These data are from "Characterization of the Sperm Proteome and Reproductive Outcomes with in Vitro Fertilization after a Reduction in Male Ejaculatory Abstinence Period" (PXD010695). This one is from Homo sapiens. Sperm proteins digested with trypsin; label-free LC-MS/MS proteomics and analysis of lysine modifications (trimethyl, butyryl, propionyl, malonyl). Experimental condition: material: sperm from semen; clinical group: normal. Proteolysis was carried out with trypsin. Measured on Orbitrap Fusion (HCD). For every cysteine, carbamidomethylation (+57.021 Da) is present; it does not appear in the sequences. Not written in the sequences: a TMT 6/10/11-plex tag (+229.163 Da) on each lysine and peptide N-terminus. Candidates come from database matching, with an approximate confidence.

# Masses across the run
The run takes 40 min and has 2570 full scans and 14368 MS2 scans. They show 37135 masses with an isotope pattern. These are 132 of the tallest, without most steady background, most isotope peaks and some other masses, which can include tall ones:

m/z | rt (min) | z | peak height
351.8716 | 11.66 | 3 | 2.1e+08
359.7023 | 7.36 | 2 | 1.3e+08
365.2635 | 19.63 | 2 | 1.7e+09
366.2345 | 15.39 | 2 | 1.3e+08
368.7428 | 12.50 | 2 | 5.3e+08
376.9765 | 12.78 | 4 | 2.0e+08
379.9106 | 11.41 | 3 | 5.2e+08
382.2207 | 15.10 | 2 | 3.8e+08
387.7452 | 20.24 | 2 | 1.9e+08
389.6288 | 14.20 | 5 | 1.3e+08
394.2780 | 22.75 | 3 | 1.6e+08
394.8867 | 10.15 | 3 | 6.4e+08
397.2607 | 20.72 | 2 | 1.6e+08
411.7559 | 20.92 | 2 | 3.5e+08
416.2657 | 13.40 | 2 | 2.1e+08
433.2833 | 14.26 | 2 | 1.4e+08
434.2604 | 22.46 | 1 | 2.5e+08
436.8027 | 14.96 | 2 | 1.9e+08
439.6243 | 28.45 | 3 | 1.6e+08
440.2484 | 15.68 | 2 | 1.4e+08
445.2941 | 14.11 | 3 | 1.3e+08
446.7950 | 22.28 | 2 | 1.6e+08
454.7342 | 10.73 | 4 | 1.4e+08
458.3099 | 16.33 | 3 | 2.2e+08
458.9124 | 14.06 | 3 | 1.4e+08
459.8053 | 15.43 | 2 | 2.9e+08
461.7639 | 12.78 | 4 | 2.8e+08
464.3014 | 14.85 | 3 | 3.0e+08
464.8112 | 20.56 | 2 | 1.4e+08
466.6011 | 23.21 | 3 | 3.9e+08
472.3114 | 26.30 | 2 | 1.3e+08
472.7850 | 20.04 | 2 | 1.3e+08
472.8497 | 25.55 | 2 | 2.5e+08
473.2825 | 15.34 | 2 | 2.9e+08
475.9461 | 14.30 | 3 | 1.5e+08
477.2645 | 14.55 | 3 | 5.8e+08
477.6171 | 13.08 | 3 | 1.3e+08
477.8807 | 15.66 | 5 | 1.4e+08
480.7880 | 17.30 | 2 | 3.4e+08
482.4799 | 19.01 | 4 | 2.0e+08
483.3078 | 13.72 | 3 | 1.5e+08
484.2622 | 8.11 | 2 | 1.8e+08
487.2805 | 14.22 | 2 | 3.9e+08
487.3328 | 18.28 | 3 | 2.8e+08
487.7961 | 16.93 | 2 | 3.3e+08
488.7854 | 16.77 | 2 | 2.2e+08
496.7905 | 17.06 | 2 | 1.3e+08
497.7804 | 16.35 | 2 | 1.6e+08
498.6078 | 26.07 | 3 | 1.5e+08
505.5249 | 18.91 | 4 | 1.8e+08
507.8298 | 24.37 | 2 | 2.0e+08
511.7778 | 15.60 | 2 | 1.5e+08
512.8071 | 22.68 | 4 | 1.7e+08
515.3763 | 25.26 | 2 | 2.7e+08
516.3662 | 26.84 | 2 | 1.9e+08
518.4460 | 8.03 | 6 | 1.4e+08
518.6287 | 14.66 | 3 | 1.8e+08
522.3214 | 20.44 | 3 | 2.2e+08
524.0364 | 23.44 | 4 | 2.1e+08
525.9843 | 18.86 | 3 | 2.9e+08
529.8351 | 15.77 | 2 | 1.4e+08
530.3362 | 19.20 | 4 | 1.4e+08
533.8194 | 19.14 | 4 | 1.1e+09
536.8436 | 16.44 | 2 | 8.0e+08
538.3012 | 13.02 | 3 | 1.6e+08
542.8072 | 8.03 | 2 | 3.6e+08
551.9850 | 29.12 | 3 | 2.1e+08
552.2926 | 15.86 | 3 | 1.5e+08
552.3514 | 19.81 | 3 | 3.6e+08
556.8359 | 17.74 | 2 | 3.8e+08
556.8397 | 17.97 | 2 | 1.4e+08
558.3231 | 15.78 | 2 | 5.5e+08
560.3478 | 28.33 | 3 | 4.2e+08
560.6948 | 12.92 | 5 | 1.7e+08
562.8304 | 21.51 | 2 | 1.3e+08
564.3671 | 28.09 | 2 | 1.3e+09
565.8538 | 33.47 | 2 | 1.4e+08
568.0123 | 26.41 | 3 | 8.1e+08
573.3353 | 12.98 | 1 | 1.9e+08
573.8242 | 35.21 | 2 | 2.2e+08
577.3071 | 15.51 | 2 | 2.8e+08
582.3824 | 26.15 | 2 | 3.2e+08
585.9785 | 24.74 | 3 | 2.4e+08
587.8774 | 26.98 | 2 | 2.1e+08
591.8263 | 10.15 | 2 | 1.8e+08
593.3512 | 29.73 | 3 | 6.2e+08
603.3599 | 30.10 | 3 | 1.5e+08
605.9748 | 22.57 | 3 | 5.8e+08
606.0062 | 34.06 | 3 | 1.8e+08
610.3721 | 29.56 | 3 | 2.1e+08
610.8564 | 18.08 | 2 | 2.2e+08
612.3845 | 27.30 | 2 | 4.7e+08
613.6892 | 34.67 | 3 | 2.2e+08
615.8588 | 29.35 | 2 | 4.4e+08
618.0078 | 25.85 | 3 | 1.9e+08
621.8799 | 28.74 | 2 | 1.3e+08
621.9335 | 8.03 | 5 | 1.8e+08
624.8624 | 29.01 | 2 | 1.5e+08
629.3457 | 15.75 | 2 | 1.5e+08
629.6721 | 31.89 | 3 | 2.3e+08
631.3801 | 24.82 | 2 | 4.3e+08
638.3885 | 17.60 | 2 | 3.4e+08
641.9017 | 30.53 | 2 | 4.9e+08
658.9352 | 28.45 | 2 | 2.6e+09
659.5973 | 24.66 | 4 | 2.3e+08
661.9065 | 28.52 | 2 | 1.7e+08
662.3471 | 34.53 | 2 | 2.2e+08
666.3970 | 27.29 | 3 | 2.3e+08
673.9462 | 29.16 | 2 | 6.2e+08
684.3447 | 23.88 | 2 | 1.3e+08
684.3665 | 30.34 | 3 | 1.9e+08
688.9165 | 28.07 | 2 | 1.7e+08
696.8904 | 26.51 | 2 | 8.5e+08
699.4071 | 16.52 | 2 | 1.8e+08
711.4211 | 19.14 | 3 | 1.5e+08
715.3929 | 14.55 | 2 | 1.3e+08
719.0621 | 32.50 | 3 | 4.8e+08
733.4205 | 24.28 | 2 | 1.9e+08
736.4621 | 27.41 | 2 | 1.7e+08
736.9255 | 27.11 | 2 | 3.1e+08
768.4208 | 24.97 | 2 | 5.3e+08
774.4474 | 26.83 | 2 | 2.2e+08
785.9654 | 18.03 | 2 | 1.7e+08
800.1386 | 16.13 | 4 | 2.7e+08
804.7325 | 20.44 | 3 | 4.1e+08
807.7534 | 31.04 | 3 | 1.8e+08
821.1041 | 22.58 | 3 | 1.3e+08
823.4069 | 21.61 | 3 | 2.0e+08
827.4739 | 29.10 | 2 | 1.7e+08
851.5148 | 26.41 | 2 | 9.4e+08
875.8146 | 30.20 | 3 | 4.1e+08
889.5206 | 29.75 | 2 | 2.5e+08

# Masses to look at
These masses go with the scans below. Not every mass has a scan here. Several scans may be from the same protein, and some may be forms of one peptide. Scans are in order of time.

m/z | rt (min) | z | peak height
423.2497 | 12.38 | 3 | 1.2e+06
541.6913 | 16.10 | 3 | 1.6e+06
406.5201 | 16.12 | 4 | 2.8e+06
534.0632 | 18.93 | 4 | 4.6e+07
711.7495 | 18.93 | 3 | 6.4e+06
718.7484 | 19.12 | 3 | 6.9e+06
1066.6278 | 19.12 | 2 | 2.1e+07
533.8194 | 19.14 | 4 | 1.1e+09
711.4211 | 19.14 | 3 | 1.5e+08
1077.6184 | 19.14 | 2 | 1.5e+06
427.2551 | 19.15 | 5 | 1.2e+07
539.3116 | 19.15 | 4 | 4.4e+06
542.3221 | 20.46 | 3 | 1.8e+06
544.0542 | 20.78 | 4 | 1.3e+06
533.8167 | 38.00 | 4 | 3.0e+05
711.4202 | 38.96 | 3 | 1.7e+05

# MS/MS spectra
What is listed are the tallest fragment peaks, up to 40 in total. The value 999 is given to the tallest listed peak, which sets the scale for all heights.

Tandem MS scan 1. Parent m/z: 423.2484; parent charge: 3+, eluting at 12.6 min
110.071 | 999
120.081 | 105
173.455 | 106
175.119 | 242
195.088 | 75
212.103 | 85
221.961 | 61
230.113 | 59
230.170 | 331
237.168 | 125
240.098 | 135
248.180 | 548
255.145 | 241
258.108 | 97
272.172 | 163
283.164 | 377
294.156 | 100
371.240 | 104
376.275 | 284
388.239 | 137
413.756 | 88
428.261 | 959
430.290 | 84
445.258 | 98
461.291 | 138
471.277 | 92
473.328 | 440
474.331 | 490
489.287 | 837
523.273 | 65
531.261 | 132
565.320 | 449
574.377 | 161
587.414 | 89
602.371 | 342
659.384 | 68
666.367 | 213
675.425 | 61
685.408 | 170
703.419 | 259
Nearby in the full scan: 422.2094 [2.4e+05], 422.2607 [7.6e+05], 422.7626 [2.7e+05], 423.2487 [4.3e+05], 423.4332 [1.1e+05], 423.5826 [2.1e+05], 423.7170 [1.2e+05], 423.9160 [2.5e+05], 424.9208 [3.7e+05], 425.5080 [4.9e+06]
Sequences that fit:
  TGTITHGVPR: 99%
Matched peaks:
175.119 → y1
272.172 → y2
371.240 → y3
428.261 → y4
565.320 → y5
283.164 → y5^2+
666.367 → y6
388.239 → b2
489.287 → b3
602.371 → b4
703.419 → b5
255.145 → y2-17
471.277 → b3-18
685.408 → b5-18
461.291 → a3
574.377 → a4
675.425 → a5
195.088 → internal HG
294.156 → internal HGV
110.071 → imm(H)
230.170 → cleaved tag

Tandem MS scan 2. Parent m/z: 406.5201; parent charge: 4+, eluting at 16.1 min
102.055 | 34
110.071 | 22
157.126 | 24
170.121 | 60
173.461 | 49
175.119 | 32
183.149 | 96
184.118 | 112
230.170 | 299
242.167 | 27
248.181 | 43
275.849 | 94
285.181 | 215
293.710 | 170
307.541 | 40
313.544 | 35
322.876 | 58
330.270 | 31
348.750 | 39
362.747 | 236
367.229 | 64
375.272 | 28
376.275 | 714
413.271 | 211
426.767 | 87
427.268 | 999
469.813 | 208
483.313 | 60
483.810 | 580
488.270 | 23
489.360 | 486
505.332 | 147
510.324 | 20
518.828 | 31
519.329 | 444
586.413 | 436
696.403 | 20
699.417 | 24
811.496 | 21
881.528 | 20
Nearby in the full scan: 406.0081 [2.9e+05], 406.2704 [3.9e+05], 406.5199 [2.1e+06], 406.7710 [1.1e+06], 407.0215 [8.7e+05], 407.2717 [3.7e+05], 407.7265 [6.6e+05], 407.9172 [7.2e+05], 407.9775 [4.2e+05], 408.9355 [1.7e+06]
Sequences that fit:
  HKELAPLK: 99%
Matched peaks:
376.275 → y1
489.360 → y2
586.413 → y3
293.710 → y3^2+
367.229 → b1
184.118 → b1^2+
362.747 → b2^2+
242.167 → b2^3+
427.268 → b3^2+
285.181 → b3^3+
483.810 → b4^2+
322.876 → b4^3+
519.329 → b5^2+
510.324 → b5-18^2+
102.055 → imm(E)
110.071 → imm(H)
230.170 → cleaved tag

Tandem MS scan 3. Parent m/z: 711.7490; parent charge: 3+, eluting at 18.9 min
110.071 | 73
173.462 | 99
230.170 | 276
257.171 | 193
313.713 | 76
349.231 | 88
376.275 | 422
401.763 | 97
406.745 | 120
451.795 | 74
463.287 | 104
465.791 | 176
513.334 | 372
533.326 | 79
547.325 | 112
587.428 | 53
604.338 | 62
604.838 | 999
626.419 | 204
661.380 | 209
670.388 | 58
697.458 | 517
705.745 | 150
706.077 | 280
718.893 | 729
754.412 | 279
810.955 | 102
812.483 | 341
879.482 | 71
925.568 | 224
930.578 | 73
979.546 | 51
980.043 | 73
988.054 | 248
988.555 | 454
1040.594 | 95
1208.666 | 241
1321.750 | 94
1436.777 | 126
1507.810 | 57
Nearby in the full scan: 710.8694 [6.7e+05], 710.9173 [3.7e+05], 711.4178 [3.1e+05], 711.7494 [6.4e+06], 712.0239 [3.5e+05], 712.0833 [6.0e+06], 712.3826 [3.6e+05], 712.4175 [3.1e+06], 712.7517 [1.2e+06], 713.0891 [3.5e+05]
Sequences that fit:
  KSQQYDLN(deam)ALHK: 99%
Matched peaks:
376.275 → y1
513.334 → y2
257.171 → y2^2+
626.419 → y3
313.713 → y3^2+
697.458 → y4
349.231 → y4^2+
812.483 → y5
406.745 → y5^2+
925.568 → y6
463.287 → y6^2+
1040.594 → y7
587.428 → b1
401.763 → b3^2+
930.578 → b4
465.791 → b4^2+
547.325 → b5^2+
1208.666 → b6
604.838 → b6^2+
1321.750 → b7
661.380 → b7^2+
1436.777 → b8
718.893 → b8^2+
1507.810 → b9
754.412 → b9^2+
810.955 → b10^2+
879.482 → b11^2+
705.745 → precursor-18^3+
706.077 → precursor-17^3+
110.071 → imm(H)
230.170 → cleaved tag

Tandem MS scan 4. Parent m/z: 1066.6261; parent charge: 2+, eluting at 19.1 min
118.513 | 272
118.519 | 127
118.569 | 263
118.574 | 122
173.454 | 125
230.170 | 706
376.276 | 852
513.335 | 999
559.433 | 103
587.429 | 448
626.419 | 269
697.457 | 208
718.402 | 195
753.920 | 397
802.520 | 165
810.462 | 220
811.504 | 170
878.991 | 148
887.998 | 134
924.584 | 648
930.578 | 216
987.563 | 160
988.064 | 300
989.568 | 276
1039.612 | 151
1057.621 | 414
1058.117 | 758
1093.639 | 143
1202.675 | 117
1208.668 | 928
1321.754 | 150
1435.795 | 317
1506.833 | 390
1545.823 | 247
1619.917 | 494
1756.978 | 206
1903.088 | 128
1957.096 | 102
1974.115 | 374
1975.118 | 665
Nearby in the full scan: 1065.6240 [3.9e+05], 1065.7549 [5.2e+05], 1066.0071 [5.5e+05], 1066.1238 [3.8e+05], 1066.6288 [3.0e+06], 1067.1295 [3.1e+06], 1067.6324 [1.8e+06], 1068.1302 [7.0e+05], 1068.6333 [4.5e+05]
Relative to scan 3, the neutral mass is about 0.99 Da lighter. Shared peaks include that scan's b1, b4, b6, b7, y1, y2, y3 and y4. Moved by the same mass, divided by the ion's charge: that scan's b8 to 1435.795, b8^2+ to 718.402, b9 to 1506.833, b9^2+ to 753.920, b10^2+ to 810.462.
Sequences that fit:
  KSQQYDLNALHK: 99%
Matched peaks:
376.276 → y1
513.335 → y2
626.419 → y3
697.457 → y4
811.504 → y5
924.584 → y6
1039.612 → y7
1202.675 → y8
1545.823 → y11
587.429 → b1
802.520 → b3
930.578 → b4
1093.639 → b5
1208.668 → b6
1321.754 → b7
1435.795 → b8
718.402 → b8^2+
1506.833 → b9
753.920 → b9^2+
1619.917 → b10
810.462 → b10^2+
1756.978 → b11
878.991 → b11^2+
559.433 → a1
1057.621 → precursor-18^2+
1058.117 → precursor-17^2+
230.170 → cleaved tag

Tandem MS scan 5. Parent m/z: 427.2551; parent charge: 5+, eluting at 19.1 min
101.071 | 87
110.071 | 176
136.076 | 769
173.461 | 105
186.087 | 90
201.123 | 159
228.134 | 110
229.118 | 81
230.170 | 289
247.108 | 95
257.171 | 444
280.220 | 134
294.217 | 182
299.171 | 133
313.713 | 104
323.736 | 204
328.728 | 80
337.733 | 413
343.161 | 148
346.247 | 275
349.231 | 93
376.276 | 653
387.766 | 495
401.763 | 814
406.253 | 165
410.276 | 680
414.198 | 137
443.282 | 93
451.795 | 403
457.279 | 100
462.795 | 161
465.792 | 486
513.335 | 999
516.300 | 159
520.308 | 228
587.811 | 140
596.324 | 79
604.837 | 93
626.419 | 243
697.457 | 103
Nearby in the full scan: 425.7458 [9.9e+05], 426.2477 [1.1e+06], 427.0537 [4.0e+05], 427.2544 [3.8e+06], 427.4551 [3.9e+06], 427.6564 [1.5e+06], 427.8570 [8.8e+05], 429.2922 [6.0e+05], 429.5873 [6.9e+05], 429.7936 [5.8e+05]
Same neutral mass as scan 4, at another charge and at about the same time. Shared peaks include that scan's y1, y2, y3 and y4.
Sequences that fit:
  KSQQYDLNALHK: 99%
Matched peaks:
376.276 → y1
513.335 → y2
257.171 → y2^2+
626.419 → y3
313.713 → y3^2+
697.457 → y4
349.231 → y4^2+
406.253 → y5^2+
462.795 → y6^2+
520.308 → y7^2+
294.217 → b1^2+
337.733 → b2^2+
401.763 → b3^2+
465.792 → b4^2+
604.837 → b6^2+
328.728 → b2-18^2+
457.279 → b4-17^2+
596.324 → b6-17^2+
186.087 → internal NA
201.123 → internal DL-28
228.134 → internal LN
229.118 → internal DL
299.171 → internal LNA
343.161 → internal DLN
414.198 → internal DLNA
101.071 → imm(Q)
110.071 → imm(H)
136.076 → imm(Y)
230.170 → cleaved tag

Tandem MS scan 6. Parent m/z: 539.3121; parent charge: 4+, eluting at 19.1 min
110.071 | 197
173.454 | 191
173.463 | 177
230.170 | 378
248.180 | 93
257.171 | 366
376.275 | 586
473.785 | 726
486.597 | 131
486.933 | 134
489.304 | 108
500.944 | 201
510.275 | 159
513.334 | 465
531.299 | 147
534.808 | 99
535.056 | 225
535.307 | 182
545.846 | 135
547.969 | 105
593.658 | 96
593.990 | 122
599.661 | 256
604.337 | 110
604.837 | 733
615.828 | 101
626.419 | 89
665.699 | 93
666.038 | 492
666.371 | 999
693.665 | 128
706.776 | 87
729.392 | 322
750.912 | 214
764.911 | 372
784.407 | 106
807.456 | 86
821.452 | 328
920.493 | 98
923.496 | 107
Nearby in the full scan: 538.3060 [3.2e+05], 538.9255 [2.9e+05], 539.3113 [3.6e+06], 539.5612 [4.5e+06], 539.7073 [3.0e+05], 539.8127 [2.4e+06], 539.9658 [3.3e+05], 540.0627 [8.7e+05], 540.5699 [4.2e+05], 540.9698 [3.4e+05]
Compared with scan 5, the neutral mass is about 21.98 Da heavier. Recurring here: that scan's y1, y2, y2^2+ and y3. Shifted by that mass, divided by the ion's charge: scan 5's b6^2+ to 615.828, y7^2+ to 531.299.
Sequences that fit:
  KSQQYDLNALHK with a sodium ion in place of a proton (+21.982 Da) (unlocalised): 90%
Matched peaks:
376.275 → y1
513.334 → y2
257.171 → y2^2+
626.419 → y3
531.299 → y7^2+
784.407 → y11^2+
615.828 → b6^2+
729.392 → b8^2+
764.911 → b9^2+
821.452 → b10^2+
593.658 → b11^3+
534.808 → precursor-18^4+
535.056 → precursor-17^4+
110.071 → imm(H)
230.170 → cleaved tag
535.307 → precursor-17^4+ 13C
593.990 → b11^3+ 13C

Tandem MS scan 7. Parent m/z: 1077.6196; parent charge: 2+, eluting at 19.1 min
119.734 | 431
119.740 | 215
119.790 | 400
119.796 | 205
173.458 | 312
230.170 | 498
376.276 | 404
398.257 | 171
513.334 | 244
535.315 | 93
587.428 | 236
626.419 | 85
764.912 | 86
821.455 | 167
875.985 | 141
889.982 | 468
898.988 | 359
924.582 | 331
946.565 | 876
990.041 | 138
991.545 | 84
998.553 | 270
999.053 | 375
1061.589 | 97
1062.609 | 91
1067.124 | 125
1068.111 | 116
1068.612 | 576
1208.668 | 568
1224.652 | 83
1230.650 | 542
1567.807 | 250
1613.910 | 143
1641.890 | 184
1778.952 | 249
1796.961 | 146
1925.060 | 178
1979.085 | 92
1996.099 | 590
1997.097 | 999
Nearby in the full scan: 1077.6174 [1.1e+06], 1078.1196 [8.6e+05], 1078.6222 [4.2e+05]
The same neutral mass as scan 6, at another charge and at about the same time. Shared peaks include scan 6's b9^2+, b10^2+, y1, y2 and y3.
Sequences that fit:
  KSQQYDLNALHK + a sodium ion in place of a proton (+21.982 Da) (site open): 90%
Matched peaks:
376.276 → y1
513.334 → y2
626.419 → y3
924.582 → y6
1061.589 → y7
1224.652 → y8
1567.807 → y11
587.428 → b1
1230.650 → b6
764.912 → b9^2+
1641.890 → b10
821.455 → b10^2+
1778.952 → b11
889.982 → b11^2+
1613.910 → a10
1068.612 → precursor-18^2+
230.170 → cleaved tag

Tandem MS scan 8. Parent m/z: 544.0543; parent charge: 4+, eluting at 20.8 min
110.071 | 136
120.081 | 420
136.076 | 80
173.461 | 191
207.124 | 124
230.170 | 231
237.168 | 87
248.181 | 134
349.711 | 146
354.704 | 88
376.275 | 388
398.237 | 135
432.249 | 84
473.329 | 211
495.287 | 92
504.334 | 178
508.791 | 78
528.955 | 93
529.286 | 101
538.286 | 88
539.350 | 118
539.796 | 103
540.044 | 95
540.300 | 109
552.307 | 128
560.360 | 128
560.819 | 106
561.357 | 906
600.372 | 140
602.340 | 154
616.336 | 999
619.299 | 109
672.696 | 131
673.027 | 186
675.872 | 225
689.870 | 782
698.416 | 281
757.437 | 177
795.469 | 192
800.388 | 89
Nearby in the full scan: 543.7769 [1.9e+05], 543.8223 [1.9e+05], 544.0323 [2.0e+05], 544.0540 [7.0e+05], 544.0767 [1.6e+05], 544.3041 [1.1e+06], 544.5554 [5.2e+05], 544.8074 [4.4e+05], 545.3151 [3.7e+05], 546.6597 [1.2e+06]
Sequences that fit:
  GRLPSEFSQFPHGQK: 99%
Matched peaks:
376.275 → y1
504.334 → y2
561.357 → y3
698.416 → y4
349.711 → y4^2+
795.469 → y5
398.237 → y5^2+
508.791 → b7^2+
552.307 → b8^2+
616.336 → b9^2+
689.870 → b10^2+
538.286 → b12^3+
539.350 → b3-17
539.796 → precursor-17^4+
110.071 → imm(H)
120.081 → imm(F)
230.170 → cleaved tag
540.044 → precursor-17^4+ 13C
540.300 → precursor-17^4+ 13C2

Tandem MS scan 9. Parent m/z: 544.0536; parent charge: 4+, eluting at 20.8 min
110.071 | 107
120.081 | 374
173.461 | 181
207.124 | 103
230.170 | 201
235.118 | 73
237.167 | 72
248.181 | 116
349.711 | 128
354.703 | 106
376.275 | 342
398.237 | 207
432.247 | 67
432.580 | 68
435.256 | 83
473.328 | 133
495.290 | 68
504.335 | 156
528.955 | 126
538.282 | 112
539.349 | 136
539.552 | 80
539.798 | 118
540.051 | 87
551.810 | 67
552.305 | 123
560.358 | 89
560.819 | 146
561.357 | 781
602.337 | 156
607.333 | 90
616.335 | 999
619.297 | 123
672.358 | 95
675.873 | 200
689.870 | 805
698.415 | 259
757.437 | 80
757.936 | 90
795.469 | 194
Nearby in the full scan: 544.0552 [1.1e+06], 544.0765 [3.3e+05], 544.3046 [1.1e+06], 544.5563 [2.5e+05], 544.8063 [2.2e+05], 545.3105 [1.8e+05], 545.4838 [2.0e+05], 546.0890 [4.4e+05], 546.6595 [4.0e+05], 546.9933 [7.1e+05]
Same precursor as scan 8 and at about the same time. Recurring here: scan 8's b12^3+, y1, y2, y3, y4, y4^2+, y5 and y5^2+.
Sequences that fit:
  GRLPSEFSQFPHGQK: 99%
Matched peaks:
376.275 → y1
504.335 → y2
561.357 → y3
698.415 → y4
349.711 → y4^2+
795.469 → y5
398.237 → y5^2+
435.256 → b6^2+
552.305 → b8^2+
616.335 → b9^2+
689.870 → b10^2+
538.282 → b12^3+
539.349 → b3-17
607.333 → b9-18^2+
539.552 → precursor-18^4+
539.798 → precursor-17^4+
207.124 → internal PH-28
235.118 → internal PH
110.071 → imm(H)
120.081 → imm(F)
230.170 → cleaved tag
540.051 → precursor-17^4+ 13C

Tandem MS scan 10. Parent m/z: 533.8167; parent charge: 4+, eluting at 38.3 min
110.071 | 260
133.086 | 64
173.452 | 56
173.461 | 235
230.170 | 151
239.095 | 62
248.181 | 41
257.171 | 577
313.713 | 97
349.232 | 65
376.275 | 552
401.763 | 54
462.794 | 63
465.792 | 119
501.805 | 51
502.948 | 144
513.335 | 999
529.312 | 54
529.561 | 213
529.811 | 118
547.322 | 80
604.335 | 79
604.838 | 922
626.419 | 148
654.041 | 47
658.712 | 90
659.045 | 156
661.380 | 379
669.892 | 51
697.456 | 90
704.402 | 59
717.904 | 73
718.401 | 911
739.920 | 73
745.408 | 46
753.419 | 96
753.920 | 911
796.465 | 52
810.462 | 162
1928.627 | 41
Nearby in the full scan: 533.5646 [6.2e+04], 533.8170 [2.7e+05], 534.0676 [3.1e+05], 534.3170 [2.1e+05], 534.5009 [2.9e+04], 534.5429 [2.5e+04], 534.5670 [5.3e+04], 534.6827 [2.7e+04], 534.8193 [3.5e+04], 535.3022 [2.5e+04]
The same neutral mass as scan 4, in a different charge state, but 19 min later. Shared peaks include scan 4's b8^2+, b9^2+, b10^2+, y1, y2, y3 and y4.
Sequences that fit:
  KSQQYDLNALHK: 99%
Matched peaks:
376.275 → y1
513.335 → y2
257.171 → y2^2+
626.419 → y3
313.713 → y3^2+
697.456 → y4
349.232 → y4^2+
462.794 → y6^2+
401.763 → b3^2+
465.792 → b4^2+
547.322 → b5^2+
604.838 → b6^2+
661.380 → b7^2+
718.401 → b8^2+
753.920 → b9^2+
810.462 → b10^2+
745.408 → b9-17^2+
529.312 → precursor-18^4+
529.561 → precursor-17^4+
110.071 → imm(H)
230.170 → cleaved tag
529.811 → precursor-17^4+ 13C

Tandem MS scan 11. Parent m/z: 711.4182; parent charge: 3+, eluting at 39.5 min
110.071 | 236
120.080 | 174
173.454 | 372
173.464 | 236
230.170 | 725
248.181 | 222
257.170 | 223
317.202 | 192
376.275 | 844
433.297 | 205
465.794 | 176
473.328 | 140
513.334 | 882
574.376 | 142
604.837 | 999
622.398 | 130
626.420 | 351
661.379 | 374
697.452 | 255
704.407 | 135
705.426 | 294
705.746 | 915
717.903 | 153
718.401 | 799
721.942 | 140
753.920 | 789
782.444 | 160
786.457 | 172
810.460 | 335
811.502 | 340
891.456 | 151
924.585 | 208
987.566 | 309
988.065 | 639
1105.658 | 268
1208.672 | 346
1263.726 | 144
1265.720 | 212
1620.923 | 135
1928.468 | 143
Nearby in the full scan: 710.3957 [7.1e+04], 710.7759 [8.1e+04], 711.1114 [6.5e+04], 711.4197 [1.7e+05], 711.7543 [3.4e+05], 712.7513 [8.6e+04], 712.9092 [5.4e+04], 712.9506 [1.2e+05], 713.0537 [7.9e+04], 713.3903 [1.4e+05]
The same neutral mass as scan 4, in a different charge state, but 20 min later. Shared peaks include that scan's b9^2+, b10^2+, y1, y2, y3, y4, y5 and y6.
Sequences that fit:
  KSQQYDLNALHK: 99%
Matched peaks:
376.275 → y1
513.334 → y2
257.170 → y2^2+
626.420 → y3
697.452 → y4
811.502 → y5
924.585 → y6
465.794 → b4^2+
1208.672 → b6
604.837 → b6^2+
661.379 → b7^2+
718.401 → b8^2+
753.920 → b9^2+
810.460 → b10^2+
705.746 → precursor-17^3+
110.071 → imm(H)
230.170 → cleaved tag

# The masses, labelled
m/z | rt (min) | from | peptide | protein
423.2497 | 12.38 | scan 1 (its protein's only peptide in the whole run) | TGTITHGVPR | ATP7B (rests on one peptide)
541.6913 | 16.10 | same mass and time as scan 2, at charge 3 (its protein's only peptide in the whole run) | HKELAPLK | DRC7 (rests on one peptide)
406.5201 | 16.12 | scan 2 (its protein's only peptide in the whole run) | HKELAPLK | DRC7 (rests on one peptide)
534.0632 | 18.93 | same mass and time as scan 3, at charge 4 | KSQQYDLN(deam)ALHK | SEMG1 (or a close relative)
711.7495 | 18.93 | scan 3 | KSQQYDLN(deam)ALHK | SEMG1 (or a close relative)
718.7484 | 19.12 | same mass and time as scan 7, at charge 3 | KSQQYDLNALHK plus a sodium ion in place of a proton (+21.982 Da), site not determined | SEMG1 (or a close relative)
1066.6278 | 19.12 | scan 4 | KSQQYDLNALHK | SEMG1 (or a close relative)
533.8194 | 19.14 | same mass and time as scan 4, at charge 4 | KSQQYDLNALHK | SEMG1 (or a close relative)
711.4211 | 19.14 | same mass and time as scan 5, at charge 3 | KSQQYDLNALHK | SEMG1 (or a close relative)
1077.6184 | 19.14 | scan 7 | KSQQYDLNALHK, carrying a sodium ion in place of a proton (+21.982 Da) at an undetermined site | SEMG1 (or a close relative)
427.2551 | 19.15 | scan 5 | KSQQYDLNALHK | SEMG1 (or a close relative)
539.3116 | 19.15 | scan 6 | KSQQYDLNALHK and a sodium ion in place of a proton (+21.982 Da), position not fixed by the fragments | SEMG1 (or a close relative)
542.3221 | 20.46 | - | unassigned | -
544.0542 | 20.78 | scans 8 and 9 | GRLPSEFSQFPHGQK | SEMG1
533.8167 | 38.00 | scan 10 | KSQQYDLNALHK | SEMG1 (or a close relative)
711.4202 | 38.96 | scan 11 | KSQQYDLNALHK | SEMG1 (or a close relative)

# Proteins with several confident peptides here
- Scans 3, 4, 5, 6, 7, 8, 9, 10 and 11: 2 peptides of Semenogelin-1 (SEMG1, P04279). These scans cover residues 30-44 and 81-92 of its 462 residues. 1 of the peptides could also come from a close relative.